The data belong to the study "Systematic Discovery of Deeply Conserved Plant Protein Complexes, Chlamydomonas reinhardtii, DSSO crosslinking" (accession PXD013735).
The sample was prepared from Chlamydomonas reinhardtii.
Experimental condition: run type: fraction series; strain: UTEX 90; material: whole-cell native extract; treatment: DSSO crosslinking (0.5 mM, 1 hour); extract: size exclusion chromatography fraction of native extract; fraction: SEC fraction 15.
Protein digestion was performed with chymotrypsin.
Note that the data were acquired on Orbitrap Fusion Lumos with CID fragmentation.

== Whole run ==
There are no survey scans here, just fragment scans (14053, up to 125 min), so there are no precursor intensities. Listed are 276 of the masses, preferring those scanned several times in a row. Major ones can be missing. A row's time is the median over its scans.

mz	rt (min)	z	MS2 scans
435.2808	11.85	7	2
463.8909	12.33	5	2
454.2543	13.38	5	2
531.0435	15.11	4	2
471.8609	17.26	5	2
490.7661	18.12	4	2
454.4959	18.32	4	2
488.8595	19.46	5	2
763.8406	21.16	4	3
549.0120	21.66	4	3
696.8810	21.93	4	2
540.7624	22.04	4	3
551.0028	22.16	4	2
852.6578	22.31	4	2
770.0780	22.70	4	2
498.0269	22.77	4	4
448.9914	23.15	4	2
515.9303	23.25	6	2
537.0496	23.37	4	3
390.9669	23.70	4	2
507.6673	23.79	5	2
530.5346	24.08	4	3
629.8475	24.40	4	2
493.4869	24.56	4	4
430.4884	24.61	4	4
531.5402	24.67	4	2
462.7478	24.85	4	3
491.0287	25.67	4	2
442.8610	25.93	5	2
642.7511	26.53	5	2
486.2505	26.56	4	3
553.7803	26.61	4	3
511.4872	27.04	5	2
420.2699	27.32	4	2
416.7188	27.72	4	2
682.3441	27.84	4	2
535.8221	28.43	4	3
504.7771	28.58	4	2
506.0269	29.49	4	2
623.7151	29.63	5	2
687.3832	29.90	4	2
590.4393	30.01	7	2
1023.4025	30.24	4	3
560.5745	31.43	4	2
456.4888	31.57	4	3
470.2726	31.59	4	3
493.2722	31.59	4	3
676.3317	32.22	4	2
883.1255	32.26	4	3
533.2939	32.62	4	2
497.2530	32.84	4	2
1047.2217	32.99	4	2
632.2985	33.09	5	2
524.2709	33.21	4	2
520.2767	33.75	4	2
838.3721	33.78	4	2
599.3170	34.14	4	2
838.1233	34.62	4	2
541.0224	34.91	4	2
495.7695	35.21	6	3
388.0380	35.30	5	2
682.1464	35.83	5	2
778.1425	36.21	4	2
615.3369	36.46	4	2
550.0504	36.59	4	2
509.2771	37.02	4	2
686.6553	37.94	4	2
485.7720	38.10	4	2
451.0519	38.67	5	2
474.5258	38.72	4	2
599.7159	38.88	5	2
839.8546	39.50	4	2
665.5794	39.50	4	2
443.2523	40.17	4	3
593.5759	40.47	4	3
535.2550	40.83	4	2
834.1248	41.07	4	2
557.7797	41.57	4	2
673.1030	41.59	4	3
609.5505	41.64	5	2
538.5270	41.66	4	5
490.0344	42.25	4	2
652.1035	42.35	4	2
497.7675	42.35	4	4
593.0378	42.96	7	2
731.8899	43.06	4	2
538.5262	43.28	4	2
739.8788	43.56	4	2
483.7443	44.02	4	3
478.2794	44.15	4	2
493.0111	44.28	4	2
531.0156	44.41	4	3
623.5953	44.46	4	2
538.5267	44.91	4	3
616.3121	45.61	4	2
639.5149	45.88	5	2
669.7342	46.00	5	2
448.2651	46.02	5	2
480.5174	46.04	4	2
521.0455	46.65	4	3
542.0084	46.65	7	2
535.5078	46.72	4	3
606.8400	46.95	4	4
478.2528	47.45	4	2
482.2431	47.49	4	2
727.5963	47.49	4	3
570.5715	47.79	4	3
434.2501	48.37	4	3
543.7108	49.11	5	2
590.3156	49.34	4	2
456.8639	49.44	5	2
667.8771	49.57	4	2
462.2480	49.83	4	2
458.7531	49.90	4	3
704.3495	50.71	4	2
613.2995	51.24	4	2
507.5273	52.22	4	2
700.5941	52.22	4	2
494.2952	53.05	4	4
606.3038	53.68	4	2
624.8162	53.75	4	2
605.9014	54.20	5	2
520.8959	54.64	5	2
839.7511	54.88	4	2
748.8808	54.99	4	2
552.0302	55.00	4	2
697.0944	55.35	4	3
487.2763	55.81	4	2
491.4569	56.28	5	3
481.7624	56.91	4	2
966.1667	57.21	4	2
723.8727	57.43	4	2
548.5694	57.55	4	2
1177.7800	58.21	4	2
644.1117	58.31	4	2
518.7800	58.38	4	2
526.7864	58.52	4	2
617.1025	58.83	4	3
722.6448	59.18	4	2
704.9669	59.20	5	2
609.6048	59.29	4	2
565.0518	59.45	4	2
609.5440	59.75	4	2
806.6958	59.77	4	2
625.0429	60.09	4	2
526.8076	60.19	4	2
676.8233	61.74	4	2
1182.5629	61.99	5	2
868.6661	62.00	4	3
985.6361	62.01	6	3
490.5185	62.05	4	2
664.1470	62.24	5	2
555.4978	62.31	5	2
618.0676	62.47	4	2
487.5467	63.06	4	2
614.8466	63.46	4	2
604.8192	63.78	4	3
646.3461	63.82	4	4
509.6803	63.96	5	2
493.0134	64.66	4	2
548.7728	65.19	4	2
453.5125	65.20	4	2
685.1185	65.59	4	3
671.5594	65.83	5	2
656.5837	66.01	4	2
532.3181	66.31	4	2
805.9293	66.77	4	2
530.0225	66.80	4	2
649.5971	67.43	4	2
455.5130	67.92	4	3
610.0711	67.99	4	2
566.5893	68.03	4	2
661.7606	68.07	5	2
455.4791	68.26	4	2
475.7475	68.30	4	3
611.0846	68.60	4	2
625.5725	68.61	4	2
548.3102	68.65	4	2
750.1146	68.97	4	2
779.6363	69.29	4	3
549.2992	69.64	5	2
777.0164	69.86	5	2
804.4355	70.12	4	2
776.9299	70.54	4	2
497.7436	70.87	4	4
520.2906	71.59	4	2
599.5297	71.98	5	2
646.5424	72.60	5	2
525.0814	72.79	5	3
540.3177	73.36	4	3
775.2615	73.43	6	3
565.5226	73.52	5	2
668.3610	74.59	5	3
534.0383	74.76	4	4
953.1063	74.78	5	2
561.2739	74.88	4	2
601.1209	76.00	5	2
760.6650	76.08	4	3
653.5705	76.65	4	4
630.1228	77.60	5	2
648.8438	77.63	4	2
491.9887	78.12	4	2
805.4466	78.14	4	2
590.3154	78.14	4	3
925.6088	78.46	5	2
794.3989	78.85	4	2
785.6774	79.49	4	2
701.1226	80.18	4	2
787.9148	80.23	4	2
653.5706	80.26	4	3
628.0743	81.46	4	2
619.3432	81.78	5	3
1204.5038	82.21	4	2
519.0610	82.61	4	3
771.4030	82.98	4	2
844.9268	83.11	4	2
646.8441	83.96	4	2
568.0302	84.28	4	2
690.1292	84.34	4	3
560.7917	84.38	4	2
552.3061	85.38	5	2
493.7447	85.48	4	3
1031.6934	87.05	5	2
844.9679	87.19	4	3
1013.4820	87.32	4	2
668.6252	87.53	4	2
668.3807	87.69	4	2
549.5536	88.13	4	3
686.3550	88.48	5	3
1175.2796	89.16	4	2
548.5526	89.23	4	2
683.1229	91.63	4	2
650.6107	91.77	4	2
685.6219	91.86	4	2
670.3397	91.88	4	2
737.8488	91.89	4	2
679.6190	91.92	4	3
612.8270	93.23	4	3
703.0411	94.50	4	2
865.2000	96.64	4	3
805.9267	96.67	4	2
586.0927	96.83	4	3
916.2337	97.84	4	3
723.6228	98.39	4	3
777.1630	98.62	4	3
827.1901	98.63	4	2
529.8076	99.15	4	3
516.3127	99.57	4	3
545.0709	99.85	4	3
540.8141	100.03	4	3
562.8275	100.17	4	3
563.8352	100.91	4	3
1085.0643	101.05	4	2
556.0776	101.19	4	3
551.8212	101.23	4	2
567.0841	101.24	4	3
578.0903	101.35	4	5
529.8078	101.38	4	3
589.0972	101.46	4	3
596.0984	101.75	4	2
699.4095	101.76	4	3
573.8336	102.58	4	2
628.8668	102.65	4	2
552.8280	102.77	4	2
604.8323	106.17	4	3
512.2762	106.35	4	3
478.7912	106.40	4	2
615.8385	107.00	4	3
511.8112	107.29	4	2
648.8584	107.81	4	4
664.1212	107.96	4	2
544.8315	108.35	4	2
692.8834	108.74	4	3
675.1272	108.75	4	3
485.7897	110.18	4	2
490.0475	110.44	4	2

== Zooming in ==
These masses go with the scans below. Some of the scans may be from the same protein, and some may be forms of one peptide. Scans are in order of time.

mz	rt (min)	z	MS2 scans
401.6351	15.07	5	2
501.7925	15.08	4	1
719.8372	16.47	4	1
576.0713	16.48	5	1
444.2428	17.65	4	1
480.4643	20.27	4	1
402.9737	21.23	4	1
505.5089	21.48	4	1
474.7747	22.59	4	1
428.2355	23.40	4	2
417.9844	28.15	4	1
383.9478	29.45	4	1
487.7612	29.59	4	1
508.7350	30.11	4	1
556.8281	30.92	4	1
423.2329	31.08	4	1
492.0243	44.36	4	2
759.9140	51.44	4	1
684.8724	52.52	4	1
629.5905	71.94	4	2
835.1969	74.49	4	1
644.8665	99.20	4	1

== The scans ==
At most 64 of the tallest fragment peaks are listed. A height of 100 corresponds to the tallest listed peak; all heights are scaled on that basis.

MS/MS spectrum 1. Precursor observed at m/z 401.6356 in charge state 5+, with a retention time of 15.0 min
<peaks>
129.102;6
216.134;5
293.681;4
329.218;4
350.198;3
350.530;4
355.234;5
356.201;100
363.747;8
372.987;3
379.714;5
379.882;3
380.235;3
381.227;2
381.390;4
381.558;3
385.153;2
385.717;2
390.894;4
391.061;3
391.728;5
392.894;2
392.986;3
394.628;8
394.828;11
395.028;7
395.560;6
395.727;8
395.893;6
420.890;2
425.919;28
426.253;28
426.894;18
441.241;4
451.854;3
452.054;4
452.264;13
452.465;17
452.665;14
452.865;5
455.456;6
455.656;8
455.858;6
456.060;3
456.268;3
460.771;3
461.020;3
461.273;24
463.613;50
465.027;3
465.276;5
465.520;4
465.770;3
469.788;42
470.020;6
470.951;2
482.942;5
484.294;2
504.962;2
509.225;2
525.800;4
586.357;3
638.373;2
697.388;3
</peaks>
Best hit: KIIKKDPDGKSIGKSDKF - 50%; alternatively something unlisted - 50%
Source protein: Cullin family profile domain-containing protein (CHLRE_17g734400v5, A0A2K3CR94), if the peptide is right
Peaks accounted for: KSI internal (329.218), b6-NH3++ (355.234), y10+++ (356.201), b6++ (363.747), y12+++ (426.894), y8++ (441.241), b8-NH3++ (461.273), b8++ (469.788)

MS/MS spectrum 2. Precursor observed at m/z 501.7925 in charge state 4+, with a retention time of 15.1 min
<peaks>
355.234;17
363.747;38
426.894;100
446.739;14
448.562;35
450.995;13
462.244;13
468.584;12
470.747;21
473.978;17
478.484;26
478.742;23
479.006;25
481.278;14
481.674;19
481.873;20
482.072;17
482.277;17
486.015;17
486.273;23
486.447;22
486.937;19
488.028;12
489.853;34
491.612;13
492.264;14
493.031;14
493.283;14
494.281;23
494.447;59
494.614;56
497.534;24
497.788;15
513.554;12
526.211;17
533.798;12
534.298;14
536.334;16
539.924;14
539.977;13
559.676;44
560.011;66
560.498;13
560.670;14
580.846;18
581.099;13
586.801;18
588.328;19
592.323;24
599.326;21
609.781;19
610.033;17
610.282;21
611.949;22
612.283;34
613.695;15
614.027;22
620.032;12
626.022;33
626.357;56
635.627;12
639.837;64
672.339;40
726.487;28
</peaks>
Best hit: KIIKKDPDGKSIGKSDKF - 75%; alternatively something unlisted - 25%
Source protein: Cullin family profile domain-containing protein (CHLRE_17g734400v5, A0A2K3CR94), if the peptide is right
Peaks accounted for: b6-NH3++ (355.234), b6++ (363.747), y12+++ (426.894), parent-NH3++++ (497.534), parent-NH3++++ isotope (497.788), y10++ (533.798), y10++ isotope (534.298), y16+++ (588.328), b17+++ (613.695), b17+++ isotope (614.027), y17+++ (626.022), y17+++ isotope (626.357), y12++ (639.837), b6 (726.487)

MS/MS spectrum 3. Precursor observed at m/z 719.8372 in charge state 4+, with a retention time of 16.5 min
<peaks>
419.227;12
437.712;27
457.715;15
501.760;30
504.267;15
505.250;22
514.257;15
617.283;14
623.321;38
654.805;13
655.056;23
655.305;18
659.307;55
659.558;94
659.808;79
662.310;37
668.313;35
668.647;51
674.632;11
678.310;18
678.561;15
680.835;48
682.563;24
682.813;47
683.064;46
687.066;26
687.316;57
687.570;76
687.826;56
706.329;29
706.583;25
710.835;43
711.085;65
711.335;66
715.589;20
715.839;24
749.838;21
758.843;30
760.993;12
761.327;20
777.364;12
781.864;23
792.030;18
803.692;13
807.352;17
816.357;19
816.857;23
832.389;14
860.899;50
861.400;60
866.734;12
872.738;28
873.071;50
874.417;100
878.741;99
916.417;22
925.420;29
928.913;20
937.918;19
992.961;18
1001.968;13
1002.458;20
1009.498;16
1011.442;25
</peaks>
Best hit: ELPKKGSDGDEGTSDDKDKPASDKDEL - 99%
Source protein: Protein disulfide-isomerase (PDI, O48949)
Peaks accounted for: b8-H2O++ (419.227), y8++ (437.712), y9++ (501.760), y4 (504.267), b10-H2O++ (505.250), b10++ (514.257), y17+++ (617.283), y11++ (623.321), y25++++ (659.307), y25++++ isotope (659.558), y25++++ 2nd isotope (659.808), b19+++ (668.313), b19+++ isotope (668.647), y19+++ (674.632), y12++ (680.835), y6 (706.329), parent-NH3++++ (715.589), parent-NH3++++ isotope (715.839), b15-H2O++ (749.838), b15++ (758.843), y22+++ (760.993), y22+++ isotope (761.327), y7 (777.364), y14++ (781.864), y23+++ (803.692), b16-H2O++ (807.352), b16++ (816.357), b16++ isotope (816.857), y15++ (832.389), y16++ (860.899), y16++ isotope (861.400), b25+++ (872.738), b25+++ isotope (873.071), y8 (874.417), y25+++ (878.741), y17++ (925.420), b18-H2O++ (928.913), b18++ (937.918), b19-H2O++ (992.961), b19++ (1001.968), b10-H2O (1009.498), y19++ (1011.442)

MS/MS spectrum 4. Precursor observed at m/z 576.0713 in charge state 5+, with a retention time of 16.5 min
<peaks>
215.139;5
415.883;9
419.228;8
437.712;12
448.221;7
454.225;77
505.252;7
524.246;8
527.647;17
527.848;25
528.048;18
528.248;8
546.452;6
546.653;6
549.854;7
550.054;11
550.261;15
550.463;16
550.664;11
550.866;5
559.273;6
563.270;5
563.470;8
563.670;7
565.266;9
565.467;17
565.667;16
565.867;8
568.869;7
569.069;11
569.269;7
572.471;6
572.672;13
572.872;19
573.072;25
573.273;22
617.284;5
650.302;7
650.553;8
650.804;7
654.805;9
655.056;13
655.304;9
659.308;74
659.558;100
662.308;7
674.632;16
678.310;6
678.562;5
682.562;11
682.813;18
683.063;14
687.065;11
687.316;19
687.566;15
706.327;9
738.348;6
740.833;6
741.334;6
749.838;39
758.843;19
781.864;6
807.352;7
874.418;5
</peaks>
Same neutral mass as scan 3, at another charge and at about the same time. Shared peaks include that scan's b15++, y6, y8, y8++, y14++, y17+++ and y19+++.
Best hit: ELPKKGSDGDEGTSDDKDKPASDKDEL - 90%
Source protein: Protein disulfide-isomerase (PDI, O48949)
Peaks accounted for: a2 (215.139), y11+++ (415.883), b8-H2O++ (419.228), y8++ (437.712), y12+++ (454.225), b10-H2O++ (505.252), y25^5 (527.647), y25^5 isotope (527.848), y25^5 2nd isotope (528.048), y25^5 3rd isotope (528.248), y26^5 (550.261), y26^5 isotope (550.463), y26^5 2nd isotope (550.664), y26^5 3rd isotope (550.866), y10++ (559.273), parent-H2O^5 (572.471), parent-NH3^5 (572.672), parent-NH3^5 isotope (572.872), parent-NH3^5 2nd isotope (573.072), parent-NH3^5 3rd isotope (573.273), y17+++ (617.284), y19+++ (674.632), y6 (706.327), y13++ (738.348), b15-H2O++ (749.838), b15++ (758.843), y14++ (781.864), b16-H2O++ (807.352), y8 (874.418)

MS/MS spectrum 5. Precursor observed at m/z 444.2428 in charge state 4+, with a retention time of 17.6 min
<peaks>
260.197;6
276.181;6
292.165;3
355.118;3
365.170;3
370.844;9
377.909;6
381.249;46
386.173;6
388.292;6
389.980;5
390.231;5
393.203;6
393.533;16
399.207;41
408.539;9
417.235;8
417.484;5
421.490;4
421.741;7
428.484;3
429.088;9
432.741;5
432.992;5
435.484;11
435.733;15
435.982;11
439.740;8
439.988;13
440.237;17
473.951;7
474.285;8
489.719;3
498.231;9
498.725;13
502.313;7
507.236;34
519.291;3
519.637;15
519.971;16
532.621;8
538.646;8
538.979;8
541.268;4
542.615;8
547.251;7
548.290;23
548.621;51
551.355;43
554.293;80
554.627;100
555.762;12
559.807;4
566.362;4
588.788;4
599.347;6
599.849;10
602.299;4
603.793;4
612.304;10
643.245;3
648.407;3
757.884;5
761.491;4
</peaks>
Best hit: C(+57.02)GHC(+57.02)KKLEPIYKKL - 99%
Source protein: Protein disulfide-isomerase (PDI, O48949)
Peaks accounted for: y2 (260.197), y4++ (276.181), b3 (355.118), b9+++ (370.844), y9+++ (377.909), y6++ (381.249), b6++ (386.173), y3 (388.292), y12++++ (389.980), y12++++ isotope (390.231), b10+++ (408.539), parent-H2O++++ (439.740), parent-NH3++++ (439.988), parent-NH3++++ isotope (440.237), y11+++ (473.951), y11+++ isotope (474.285), b8-H2O++ (498.231), b8-NH3++ (498.725), y8++ (502.313), b8++ (507.236), y12+++ (519.637), y12+++ isotope (519.971), y13+++ (538.646), y13+++ isotope (538.979), b9-NH3++ (547.251), b13+++ (548.290), y4 (551.355), b9++ (555.762), y9++ (566.362), b10-NH3++ (603.793), b10++ (612.304), b5 (643.245), b12++ (757.884), y6 (761.491)

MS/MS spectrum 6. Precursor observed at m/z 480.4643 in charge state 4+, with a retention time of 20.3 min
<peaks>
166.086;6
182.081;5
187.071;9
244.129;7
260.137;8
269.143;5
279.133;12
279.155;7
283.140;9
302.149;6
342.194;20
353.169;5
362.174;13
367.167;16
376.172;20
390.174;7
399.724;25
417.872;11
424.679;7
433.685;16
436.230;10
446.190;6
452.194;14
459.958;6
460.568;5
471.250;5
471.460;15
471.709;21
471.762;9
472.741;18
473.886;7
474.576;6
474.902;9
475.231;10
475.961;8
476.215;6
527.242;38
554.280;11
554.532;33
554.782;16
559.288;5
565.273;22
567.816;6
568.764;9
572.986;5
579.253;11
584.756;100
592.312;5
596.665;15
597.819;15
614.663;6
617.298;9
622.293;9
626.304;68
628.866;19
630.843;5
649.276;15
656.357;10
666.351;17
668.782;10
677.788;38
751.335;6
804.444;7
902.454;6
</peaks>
Best hit: AVHGAEGEDGC(+57.02)KDAREAF - 90%
Source protein: protein disulfide-isomerase (CHLRE_07g326600v5, A0A2K3DJK2)
Peaks accounted for: y1 (166.086), EG internal (187.071), KD internal (244.129), b6++ (283.140), b8-H2O++ (367.167), b8++ (376.172), y10+++ (390.174), b9-H2O++ (424.679), b9++ (433.685), b5 (436.230), y12+++ (452.194), parent-H2O++++ (475.961), parent-H2O++++ isotope (476.215), y9++ (527.242), b6 (565.273), y10++ (584.756), b7 (622.293), y11++ (649.276), y12-H2O++ (668.782), y12++ (677.788), b8 (751.335)

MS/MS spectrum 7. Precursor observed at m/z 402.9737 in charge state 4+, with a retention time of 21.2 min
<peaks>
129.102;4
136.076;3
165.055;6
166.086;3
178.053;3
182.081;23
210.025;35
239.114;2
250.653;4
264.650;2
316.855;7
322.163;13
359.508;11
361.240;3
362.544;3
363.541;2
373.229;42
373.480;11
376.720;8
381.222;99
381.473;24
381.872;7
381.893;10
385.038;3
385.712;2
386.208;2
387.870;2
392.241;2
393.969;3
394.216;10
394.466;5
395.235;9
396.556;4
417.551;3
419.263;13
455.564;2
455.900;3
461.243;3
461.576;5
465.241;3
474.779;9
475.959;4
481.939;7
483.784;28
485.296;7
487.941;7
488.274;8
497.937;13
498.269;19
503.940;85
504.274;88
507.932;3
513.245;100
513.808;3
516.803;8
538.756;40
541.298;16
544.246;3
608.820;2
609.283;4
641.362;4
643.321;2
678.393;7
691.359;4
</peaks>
Best hit: VKNWDETVKKSKF - 99%
Source protein: Protein disulfide-isomerase (PDI, O48949)
Peaks accounted for: y1 (166.086), b4++ (264.650), b5++ (322.163), y7++ (419.263), y11+++ (461.243), y11+++ isotope (461.576), y8-H2O++ (474.779), b12+++ (481.939), y8++ (483.784), y12+++ (503.940), y12+++ isotope (504.274), y9++ (541.298), b5 (643.321), y11++ (691.359)

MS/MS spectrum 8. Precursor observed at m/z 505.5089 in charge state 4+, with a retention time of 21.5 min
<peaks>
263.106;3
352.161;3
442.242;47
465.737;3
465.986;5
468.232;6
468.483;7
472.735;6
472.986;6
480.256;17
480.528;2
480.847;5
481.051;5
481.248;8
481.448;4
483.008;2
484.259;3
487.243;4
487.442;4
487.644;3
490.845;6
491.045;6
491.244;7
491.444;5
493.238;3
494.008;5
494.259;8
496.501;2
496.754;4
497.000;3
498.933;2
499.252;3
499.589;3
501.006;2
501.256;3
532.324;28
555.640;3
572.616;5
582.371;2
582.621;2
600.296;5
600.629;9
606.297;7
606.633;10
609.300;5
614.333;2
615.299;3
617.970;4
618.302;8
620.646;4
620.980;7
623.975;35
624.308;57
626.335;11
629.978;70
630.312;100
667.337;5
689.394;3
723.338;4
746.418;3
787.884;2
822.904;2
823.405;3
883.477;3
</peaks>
Best hit: C(+57.02)GHC(+57.02)KTLKPEYAKAATAL - 90%
Source protein: Protein disulfide-isomerase (PDI, O48949)
Peaks accounted for: b8++ (493.238), parent-H2O++++ (501.006), parent-NH3++++ (501.256), y15+++ (555.640), b15+++ (572.616), b17+++ (629.978), b17+++ isotope (630.312), b12++ (723.338), b14++ (822.904), b14++ isotope (823.405)

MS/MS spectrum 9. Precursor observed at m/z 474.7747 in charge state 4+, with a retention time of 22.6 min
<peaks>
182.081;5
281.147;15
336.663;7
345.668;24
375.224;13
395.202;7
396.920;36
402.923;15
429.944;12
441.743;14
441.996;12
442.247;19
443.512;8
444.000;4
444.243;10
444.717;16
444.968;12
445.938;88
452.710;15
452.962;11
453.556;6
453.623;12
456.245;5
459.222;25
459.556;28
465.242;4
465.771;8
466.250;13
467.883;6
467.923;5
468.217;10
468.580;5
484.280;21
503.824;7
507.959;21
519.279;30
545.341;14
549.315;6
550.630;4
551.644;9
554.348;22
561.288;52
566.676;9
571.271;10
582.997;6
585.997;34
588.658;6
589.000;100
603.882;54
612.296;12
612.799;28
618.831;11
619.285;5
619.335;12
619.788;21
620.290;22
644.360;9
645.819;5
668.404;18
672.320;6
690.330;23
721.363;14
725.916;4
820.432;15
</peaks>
Best hit: VKKKTGPPAVTVEDADKL - 90%
Source protein: Protein disulfide-isomerase (PDI, O48949)
Peaks accounted for: y5++ (281.147), y6-H2O++ (336.663), y6++ (345.668), y3 (375.224), y7++ (395.202), b12+++ (402.923), b13+++ (445.938), b14+++ (484.280), b10++ (503.824), b15+++ (507.959), b11-H2O++ (545.341), b11++ (554.348), y5 (561.288), b17+++ (589.000), b12++ (603.882), y12-H2O++ (618.831), y12-H2O++ isotope (619.335), b13++ (668.404), y6-H2O (672.320), y6 (690.330), b14++ (725.916)

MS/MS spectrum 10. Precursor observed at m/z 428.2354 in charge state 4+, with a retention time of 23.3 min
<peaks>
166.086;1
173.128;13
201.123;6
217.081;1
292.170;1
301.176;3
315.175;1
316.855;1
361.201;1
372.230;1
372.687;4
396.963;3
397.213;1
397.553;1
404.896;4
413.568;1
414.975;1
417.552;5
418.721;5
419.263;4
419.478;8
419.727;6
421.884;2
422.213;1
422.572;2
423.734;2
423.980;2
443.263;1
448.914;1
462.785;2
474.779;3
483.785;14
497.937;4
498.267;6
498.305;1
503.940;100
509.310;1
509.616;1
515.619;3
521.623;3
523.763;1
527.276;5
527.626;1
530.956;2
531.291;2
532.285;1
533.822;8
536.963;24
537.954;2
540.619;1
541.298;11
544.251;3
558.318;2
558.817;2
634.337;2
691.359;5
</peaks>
Against scan 7, this peptide measures about 101.05 Da heavier. Shared peaks include scan 7's y1, y7++, y8++, y9++, y11++ and y12+++. Shifted by that mass, divided by the ion's charge: scan 7's b4++ to 315.175 (b5++ here), b5++ to 372.687 (b6++ here), b12+++ to 515.619 (b13+++ here).
Best hit: TVKNWDETVKKSKF - 99%
Source protein: Protein disulfide-isomerase (PDI, O48949)
Peaks accounted for: y1 (166.086), a2 (173.128), b2 (201.123), b5++ (315.175), y9+++ (361.201), b6++ (372.687), y7++ (419.263), parent-H2O++++ (423.734), parent-NH3++++ (423.980), b4 (443.263), y8-H2O++ (474.779), y8++ (483.785), y12+++ (503.940), y4 (509.310), b13+++ (515.619), y13+++ (536.963), y9++ (541.298), KNWD internal (544.251), y10++ (634.337), y11++ (691.359)

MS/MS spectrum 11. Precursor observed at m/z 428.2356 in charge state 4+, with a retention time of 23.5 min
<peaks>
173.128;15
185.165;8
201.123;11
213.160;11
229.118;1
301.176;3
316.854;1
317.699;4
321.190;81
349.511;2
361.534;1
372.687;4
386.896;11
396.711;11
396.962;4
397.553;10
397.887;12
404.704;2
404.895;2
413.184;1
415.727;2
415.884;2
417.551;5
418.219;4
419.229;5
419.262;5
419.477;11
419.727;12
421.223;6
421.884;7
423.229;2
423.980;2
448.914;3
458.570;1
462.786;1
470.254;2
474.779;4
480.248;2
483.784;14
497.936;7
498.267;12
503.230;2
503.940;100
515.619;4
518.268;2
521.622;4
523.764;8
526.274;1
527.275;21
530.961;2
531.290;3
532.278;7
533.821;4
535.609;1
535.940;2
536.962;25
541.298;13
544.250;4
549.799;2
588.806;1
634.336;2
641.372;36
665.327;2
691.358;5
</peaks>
The same precursor as scan 10 and at about the same time. Shared peaks include scan 10's b13+++, y7++, y8++, y9++, y10++, y11++, y12+++ and y13+++.
Best hit: TVKNWDETVKKSKF - 99%
Source protein: Protein disulfide-isomerase (PDI, O48949)
Peaks accounted for: a2 (173.128), b2 (201.123), b6++ (372.687), y7++ (419.262), y10+++ (423.229), parent-NH3++++ (423.980), y8-H2O++ (474.779), y8++ (483.784), y12+++ (503.940), b13+++ (515.619), y13+++ (536.962), y9++ (541.298), KNWD internal (544.250), y10++ (634.336), y11++ (691.358)

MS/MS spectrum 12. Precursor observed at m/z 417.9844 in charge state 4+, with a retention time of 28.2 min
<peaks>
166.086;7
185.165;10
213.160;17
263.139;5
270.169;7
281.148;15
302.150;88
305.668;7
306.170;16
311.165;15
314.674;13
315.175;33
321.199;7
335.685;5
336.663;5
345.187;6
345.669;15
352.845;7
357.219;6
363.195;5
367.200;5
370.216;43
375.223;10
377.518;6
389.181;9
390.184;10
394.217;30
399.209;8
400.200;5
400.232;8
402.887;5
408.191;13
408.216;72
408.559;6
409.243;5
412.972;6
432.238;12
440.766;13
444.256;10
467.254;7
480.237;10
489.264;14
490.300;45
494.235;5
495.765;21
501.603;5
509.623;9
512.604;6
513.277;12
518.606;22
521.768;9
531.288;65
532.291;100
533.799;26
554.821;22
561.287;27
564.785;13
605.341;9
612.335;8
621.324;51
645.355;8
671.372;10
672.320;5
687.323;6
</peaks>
Against scan 9, this peptide measures about 227.16 Da lighter. Recurring here: scan 9's y3, y5, y5++ and y6++. Shifted by that mass, divided by the ion's charge: that scan's b11++ to 440.766 (b9++ here), b12++ to 490.300 (b10++ here), b13++ to 554.821 (b11++ here), b13+++ to 370.216 (b11+++ here), b14++ to 612.335 (b12++ here).
Best hit: KKTGPPAVTVEDADKL - 90%
Source protein: Protein disulfide-isomerase (PDI, O48949)
Peaks accounted for: y5++ (281.148), y6-H2O++ (336.663), y6++ (345.669), b11+++ (370.216), y3 (375.223), b12+++ (408.559), b13+++ (432.238), b9++ (440.766), b10++ (490.300), b15+++ (513.277), y10-H2O++ (521.768), b11++ (554.821), y5 (561.287), b12++ (612.335), y6-H2O (672.320)

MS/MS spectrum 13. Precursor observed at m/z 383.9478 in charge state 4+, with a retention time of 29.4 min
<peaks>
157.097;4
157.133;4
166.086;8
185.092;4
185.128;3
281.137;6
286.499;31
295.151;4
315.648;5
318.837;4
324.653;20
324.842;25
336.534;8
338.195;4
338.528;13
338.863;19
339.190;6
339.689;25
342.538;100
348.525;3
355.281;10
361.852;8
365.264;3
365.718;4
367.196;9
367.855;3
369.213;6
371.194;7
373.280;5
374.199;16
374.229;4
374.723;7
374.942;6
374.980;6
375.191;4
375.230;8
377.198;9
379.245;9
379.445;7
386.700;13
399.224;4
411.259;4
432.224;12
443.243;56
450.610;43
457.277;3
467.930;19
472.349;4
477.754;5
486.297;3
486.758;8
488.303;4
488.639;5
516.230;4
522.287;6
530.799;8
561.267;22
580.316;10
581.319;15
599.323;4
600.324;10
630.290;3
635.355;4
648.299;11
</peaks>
Best hit: TKVRGDDISELHY - 90%
Source protein: Proteasome subunit beta (CHLRE_10g461950v5, A8I1A7)
Peaks accounted for: y4++ (281.137), y5-H2O++ (315.648), y5++ (324.653), b9+++ (324.842), b10+++ (367.855), parent-H2O++++ (379.445), b7++ (386.700), y3 (432.224), b8++ (443.243), b9-H2O++ (477.754), b9++ (486.758), y4 (561.267), y5-H2O (630.290), y5 (648.299)

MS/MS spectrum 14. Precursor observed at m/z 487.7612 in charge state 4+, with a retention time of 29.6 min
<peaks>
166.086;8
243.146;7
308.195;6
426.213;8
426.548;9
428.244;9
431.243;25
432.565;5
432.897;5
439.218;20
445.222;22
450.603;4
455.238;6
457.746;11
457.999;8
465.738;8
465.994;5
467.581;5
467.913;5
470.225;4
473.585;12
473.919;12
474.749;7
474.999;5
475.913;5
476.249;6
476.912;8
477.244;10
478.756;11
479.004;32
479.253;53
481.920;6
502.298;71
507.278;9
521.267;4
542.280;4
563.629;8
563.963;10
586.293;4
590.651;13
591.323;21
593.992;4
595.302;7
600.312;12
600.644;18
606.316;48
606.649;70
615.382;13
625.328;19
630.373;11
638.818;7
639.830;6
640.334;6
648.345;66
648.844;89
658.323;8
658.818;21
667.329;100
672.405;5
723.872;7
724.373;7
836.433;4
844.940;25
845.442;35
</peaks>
Best hit: NQKNSDKIFNSGINKQL - 90%
Source protein: Protein disulfide-isomerase (PDI, O48949)
Peaks accounted for: y5++ (308.195), b11+++ (426.213), b11+++ isotope (426.548), b12+++ (445.222), y4 (502.298), b15+++ (563.629), b15+++ isotope (563.963), b10-H2O++ (586.293), b10++ (595.302), b16+++ (606.316), b16+++ isotope (606.649), y5 (615.382), b11++ (638.818), b12-H2O++ (658.323), b12-NH3++ (658.818), b12++ (667.329), y6 (672.405), b13++ (723.872), b13++ isotope (724.373), b15-NH3++ (836.433), b15++ (844.940), b15++ isotope (845.442)

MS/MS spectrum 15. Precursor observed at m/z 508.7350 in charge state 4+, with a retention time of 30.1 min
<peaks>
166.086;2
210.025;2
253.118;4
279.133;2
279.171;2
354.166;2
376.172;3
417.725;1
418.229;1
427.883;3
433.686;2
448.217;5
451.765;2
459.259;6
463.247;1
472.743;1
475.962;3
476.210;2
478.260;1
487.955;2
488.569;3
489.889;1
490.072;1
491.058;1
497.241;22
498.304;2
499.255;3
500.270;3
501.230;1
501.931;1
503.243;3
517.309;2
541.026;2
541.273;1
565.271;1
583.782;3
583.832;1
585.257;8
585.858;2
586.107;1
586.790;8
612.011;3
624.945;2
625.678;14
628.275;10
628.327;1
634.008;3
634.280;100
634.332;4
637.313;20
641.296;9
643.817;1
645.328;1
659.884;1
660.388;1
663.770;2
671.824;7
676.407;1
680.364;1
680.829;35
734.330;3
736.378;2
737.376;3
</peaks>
Against scan 6, the neutral mass is about 113.08 Da heavier. The peaks in common include that scan's b6, b8++ and b9++. Moved by the same mass, divided by the ion's charge: that scan's y1 to 279.171 (y2 here), y9++ to 583.782 (y10++ here), y10++ to 641.296 (y11++ here), y12++ to 734.330 (y13++ here), y12+++ to 489.889 (y13+++ here).
Best hit: AVHGAEGEDGC(+57.02)KDAREAFL - 90%
Source protein: protein disulfide-isomerase (CHLRE_07g326600v5, A0A2K3DJK2)
Peaks accounted for: y2 (279.171), b8++ (376.172), b9++ (433.686), y13+++ (489.889), b6 (565.271), y10++ (583.782), b17+++ (585.257), b18+++ (634.280), y11++ (641.296), b13++ (663.770), y13++ (734.330)

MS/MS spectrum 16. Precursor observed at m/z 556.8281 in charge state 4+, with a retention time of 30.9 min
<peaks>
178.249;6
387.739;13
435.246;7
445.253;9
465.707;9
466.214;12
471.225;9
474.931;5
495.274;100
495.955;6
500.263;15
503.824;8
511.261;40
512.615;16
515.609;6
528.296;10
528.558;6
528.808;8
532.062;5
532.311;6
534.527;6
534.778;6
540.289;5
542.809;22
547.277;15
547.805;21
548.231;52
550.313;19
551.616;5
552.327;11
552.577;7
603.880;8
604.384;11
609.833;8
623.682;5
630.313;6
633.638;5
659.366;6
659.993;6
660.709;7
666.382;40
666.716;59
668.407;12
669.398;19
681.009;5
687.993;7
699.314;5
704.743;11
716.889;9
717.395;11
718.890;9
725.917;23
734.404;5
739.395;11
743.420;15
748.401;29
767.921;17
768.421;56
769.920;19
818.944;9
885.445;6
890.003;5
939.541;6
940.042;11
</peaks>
Relative to scan 9, this peptide measures about 328.21 Da heavier. Recurring here: that scan's b10++, b12++, b13++ and b14++. Moved by the same mass, divided by the ion's charge: that scan's y5++ to 445.253 (y8++ here).
Best hit: VKKKTGPPAVTVEDADKLKSL - 99%
Source protein: Protein disulfide-isomerase (PDI, O48949)
Peaks accounted for: y7++ (387.739), y8++ (445.253), b10++ (503.824), y15+++ (528.296), y20++++ (532.062), y20++++ isotope (532.311), parent-H2O++++ (552.327), parent-NH3++++ (552.577), b12++ (603.880), b12++ isotope (604.384), y11++ (609.833), y18+++ (623.682), y12++ (659.366), y19+++ (666.382), y19+++ isotope (666.716), b13++ (668.407), b19+++ (669.398), b14-NH3++ (717.395), b14++ (725.917), y14-H2O++ (734.404), y14++ (743.420), b16++ (818.944), b18++ (939.541), b18++ isotope (940.042)

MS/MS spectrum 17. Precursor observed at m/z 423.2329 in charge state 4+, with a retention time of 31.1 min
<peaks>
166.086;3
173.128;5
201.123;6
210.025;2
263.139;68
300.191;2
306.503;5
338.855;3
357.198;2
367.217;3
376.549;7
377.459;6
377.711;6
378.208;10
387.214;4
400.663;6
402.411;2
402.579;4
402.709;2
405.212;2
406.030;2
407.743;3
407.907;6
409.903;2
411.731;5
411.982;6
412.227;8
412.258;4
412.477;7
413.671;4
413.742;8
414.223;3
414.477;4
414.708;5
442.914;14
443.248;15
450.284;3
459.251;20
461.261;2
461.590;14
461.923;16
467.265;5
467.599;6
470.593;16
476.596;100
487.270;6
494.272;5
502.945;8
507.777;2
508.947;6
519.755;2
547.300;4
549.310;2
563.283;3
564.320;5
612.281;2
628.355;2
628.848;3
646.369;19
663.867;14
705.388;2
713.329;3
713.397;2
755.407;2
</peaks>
Best hit: KKHTGHDLPLQATPF - 99%
Source protein: Phosphoenolpyruvate carboxylase 2 (Ppc2, Q6R2V6)
Peaks accounted for: y1 (166.086), y2 (263.139), b8+++ (306.503), b9+++ (338.855), b10+++ (376.549), b7++ (402.709), b12+++ (442.914), b12+++ isotope (443.248), b8++ (459.251), b13+++ (476.596), b9++ (507.777), b14+++ (508.947), y5 (563.283), b10++ (564.320), b11++ (628.355), b12++ (663.867), b13-H2O++ (705.388), y7-H2O (755.407)

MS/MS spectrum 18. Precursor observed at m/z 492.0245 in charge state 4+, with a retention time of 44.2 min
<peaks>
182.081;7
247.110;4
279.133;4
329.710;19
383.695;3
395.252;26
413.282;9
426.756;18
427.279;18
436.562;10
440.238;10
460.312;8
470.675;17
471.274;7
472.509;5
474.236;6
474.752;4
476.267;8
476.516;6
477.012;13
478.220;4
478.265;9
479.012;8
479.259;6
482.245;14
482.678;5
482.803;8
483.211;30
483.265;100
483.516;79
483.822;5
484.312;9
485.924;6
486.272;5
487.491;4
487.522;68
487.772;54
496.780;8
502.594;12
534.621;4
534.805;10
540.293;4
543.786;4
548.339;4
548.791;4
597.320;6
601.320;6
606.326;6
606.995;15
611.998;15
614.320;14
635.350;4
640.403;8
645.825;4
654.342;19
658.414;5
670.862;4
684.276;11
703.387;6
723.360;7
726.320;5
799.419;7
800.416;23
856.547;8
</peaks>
Best hit: KVTGHENLLSNNPTLSKL - 90%
Source protein: Phosphoenolpyruvate carboxylase 2 (Ppc2, Q6R2V6)
Peaks accounted for: y6++ (329.710), b7++ (383.695), b12+++ (436.562), b8++ (440.238), y4 (460.312), y9-H2O++ (478.265), parent-H2O++++ (487.522), parent-NH3++++ (487.772), b9++ (496.780), b14+++ (502.594), y10-H2O++ (534.805), b10++ (540.293), b11++ (597.320), b17+++ (611.998), y6-H2O (640.403), b12-NH3++ (645.825), b12++ (654.342), y6 (658.414)

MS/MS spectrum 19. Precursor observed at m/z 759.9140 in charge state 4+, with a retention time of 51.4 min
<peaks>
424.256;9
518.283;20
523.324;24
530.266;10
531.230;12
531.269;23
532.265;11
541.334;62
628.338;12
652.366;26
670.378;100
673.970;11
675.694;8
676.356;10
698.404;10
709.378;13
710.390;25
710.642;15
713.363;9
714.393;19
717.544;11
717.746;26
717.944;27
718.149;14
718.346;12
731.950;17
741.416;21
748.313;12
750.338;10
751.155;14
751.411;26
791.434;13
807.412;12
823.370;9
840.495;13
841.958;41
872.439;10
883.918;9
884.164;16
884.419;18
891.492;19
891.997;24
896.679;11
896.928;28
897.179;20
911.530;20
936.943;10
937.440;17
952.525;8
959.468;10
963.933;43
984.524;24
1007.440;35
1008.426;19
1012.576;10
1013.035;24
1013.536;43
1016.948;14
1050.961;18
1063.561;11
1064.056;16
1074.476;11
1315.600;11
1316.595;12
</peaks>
Best hit: VLERLTGAATGGEVTTNTKVALKSASNGKY - 90%
Source protein: Uncharacterized protein (CHLRE_09g406600v5, A8J7S1)
Peaks accounted for: b13++ (628.338), y20+++ (675.694), y21+++ (709.378), y15++ (791.434), b8 (840.495), y16++ (841.958), y17++ (891.492), y17++ isotope (891.997), b9 (911.530), b29+++ (952.525), y19++ (984.524), b10 (1012.576), y20++ (1013.035), y20++ isotope (1013.536), y21++ (1063.561), y21++ isotope (1064.056)

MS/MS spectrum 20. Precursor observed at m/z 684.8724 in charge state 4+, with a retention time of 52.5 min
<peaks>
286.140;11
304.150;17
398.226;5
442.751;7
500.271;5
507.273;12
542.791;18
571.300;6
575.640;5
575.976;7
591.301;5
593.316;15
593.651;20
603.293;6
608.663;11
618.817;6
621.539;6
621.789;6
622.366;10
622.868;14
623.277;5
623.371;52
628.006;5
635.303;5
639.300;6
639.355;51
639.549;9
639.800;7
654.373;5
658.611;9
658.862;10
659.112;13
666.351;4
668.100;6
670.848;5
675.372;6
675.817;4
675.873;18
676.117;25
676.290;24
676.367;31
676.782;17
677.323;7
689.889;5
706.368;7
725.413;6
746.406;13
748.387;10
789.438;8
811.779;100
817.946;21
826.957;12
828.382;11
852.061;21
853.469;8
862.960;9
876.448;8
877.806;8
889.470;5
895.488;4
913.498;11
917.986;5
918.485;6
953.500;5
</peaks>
Best hit: RNTLVASAAEAGGAAAGAGKVGEKVPVPTS - 90%
Source protein: Uncharacterized protein (CHLRE_36g759747v5, A0A2K3CMW5)
Peaks accounted for: y3-H2O (286.140), y3 (304.150), b8-H2O++ (398.226), b9++ (442.751), y5 (500.271), b10++ (507.273), b11++ (542.791), b12++ (571.300), b20+++ (575.640), b20+++ isotope (575.976), b13-NH3++ (591.301), b21+++ (608.663), y14-H2O++ (654.373), b15++ (670.848), y15-H2O++ (689.889), b16++ (706.368), y16-H2O++ (725.413), b25+++ (746.406), y18-H2O++ (789.438), b27+++ (811.779), y19-H2O++ (817.946), y19++ (826.957), y20-H2O++ (853.469), b20++ (862.960), b29+++ (877.806), y9-H2O (895.488), y9 (913.498), y21-H2O++ (917.986), y21-NH3++ (918.485), y22-H2O++ (953.500)

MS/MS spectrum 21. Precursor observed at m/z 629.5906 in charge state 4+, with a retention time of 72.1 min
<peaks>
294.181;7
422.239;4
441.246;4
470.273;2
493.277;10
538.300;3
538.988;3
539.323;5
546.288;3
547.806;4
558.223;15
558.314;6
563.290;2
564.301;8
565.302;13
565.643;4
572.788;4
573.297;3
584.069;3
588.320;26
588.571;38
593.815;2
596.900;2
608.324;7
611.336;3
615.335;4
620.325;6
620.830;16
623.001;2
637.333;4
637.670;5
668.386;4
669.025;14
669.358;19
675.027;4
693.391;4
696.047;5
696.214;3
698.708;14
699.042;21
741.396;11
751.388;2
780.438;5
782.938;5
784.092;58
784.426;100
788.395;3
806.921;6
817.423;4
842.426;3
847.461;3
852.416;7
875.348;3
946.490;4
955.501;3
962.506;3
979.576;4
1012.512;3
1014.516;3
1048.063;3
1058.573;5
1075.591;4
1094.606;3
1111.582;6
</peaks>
Best hit: KAAAPDALIAKVDATQEESLAQKF - 90%
Source protein: Protein disulfide-isomerase (PDI, O48949)
Peaks accounted for: y2 (294.181), y3 (422.239), y4 (493.277), b17+++ (565.302), b18+++ (608.324), b19+++ (637.333), b19+++ isotope (637.670), b14++ (668.386), b20+++ (675.027), y6 (693.391), b21+++ (698.708), b21+++ isotope (699.042), b22+++ (741.396), b16++ (782.938), b23+++ (784.092), b23+++ isotope (784.426), y14-H2O++ (788.395), b17++ (847.461), b19-H2O++ (946.490), b19++ (955.501), b22++ (1111.582)

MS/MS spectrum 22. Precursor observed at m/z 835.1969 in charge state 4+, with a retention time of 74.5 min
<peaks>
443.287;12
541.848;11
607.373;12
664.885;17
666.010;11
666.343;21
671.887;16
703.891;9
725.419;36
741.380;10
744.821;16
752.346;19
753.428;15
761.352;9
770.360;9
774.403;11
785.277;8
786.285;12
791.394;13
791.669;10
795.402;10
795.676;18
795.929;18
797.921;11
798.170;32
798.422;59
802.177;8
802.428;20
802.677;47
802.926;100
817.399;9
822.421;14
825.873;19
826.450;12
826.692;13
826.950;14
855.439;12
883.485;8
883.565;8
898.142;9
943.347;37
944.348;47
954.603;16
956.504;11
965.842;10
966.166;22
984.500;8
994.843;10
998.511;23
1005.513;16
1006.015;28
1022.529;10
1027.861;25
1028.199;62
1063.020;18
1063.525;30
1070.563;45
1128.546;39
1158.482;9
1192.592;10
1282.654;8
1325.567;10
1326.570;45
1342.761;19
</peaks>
Best hit: KKVDSVIIAKMDGTENEHPEIEVKGFPTIL - 90%
Source protein: Protein disulfide-isomerase (PDI, O48949)
Peaks accounted for: y4 (443.287), b10++ (541.848), b11++ (607.373), b12++ (664.885), b18+++ (666.010), b18+++ isotope (666.343), y12++ (671.887), b20+++ (741.380), y21+++ (795.402), y14-H2O++ (795.929), b8 (883.565), b9 (954.603), y26+++ (956.504), b26+++ (965.842), y27+++ (994.843), b18++ (998.511), y18++ (1005.513), y18++ isotope (1006.015), y28+++ (1027.861), y28+++ isotope (1028.199), y19++ (1063.020), y19++ isotope (1063.525), y29+++ (1070.563), y20++ (1128.546), y21++ (1192.592), y12 (1342.761)

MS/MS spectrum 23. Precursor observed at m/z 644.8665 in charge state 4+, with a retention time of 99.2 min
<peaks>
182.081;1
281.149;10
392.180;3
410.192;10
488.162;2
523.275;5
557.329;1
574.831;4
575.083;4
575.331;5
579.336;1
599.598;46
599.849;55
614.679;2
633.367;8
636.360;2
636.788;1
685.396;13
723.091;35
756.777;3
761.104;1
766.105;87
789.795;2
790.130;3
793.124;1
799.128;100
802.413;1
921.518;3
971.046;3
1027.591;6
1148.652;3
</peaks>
Best hit: KIVGKTVESVVLDETKDVLLEVY - 90%
Source protein: Protein disulfide-isomerase (PDI, O48949)
Peaks accounted for: y1 (182.081), y2 (281.149), y3-H2O (392.180), y3 (410.192), y4 (523.275), b17+++ (614.679), y5 (636.360), b19+++ (685.396), b20+++ (723.091), b21+++ (766.105), b22+++ (799.128), b17++ (921.518), b18++ (971.046), b19++ (1027.591), b21++ (1148.652)

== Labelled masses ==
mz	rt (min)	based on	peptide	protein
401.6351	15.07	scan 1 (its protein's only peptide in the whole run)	KIIKKDPDGKSIGKSDKF (uncertain)	Cullin family profile domain-containing protein (A0A2K3CR94), if the peptide is right (rests on one peptide)
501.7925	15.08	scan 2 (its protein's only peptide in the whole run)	KIIKKDPDGKSIGKSDKF (uncertain)	Cullin family profile domain-containing protein (A0A2K3CR94), if the peptide is right (rests on one peptide)
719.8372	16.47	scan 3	ELPKKGSDGDEGTSDDKDKPASDKDEL	PDI
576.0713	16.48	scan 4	ELPKKGSDGDEGTSDDKDKPASDKDEL	PDI
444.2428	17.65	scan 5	C(+57.02)GHC(+57.02)KKLEPIYKKL	PDI
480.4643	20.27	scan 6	AVHGAEGEDGC(+57.02)KDAREAF	protein disulfide-isomerase (A0A2K3DJK2)
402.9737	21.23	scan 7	VKNWDETVKKSKF	PDI
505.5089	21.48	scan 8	C(+57.02)GHC(+57.02)KTLKPEYAKAATAL	PDI
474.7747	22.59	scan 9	VKKKTGPPAVTVEDADKL	PDI
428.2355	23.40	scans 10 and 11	TVKNWDETVKKSKF	PDI
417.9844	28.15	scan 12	KKTGPPAVTVEDADKL	PDI
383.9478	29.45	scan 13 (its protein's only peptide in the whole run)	TKVRGDDISELHY	Proteasome subunit beta (A8I1A7) (rests on one peptide)
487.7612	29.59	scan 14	NQKNSDKIFNSGINKQL	PDI
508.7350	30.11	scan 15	AVHGAEGEDGC(+57.02)KDAREAFL	protein disulfide-isomerase (A0A2K3DJK2)
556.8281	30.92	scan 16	VKKKTGPPAVTVEDADKLKSL	PDI
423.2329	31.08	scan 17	KKHTGHDLPLQATPF	Ppc2
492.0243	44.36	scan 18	KVTGHENLLSNNPTLSKL	Ppc2
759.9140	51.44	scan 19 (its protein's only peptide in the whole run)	VLERLTGAATGGEVTTNTKVALKSASNGKY	Uncharacterized protein (A8J7S1) (rests on one peptide)
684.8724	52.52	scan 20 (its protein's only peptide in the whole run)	RNTLVASAAEAGGAAAGAGKVGEKVPVPTS	Uncharacterized protein (A0A2K3CMW5) (rests on one peptide)
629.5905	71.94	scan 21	KAAAPDALIAKVDATQEESLAQKF	PDI
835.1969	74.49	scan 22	KKVDSVIIAKMDGTENEHPEIEVKGFPTIL	PDI
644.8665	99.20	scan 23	KIVGKTVESVVLDETKDVLLEVY	PDI

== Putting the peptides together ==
- Scans 3, 4, 5, 7, 8, 9, 10, 11, 12, 14, 16, 21, 22 and 23: 12 peptides of Protein disulfide-isomerase (PDI, O48949). These scans cover residues 55-68, 78-119, 152-172, 268-284, 397-419, 423-436, 441-470 and 506-532 of its 532 residues.
- Scans 6 and 15: 2 peptides of protein disulfide-isomerase (CHLRE_07g326600v5, A0A2K3DJK2). These scans cover residues 266-284 of its 767 residues.
- Scans 17 and 18: 2 peptides of Phosphoenolpyruvate carboxylase 2 (Ppc2, Q6R2V6). These scans cover residues 247-261 and 1154-1171 of its 1221 residues.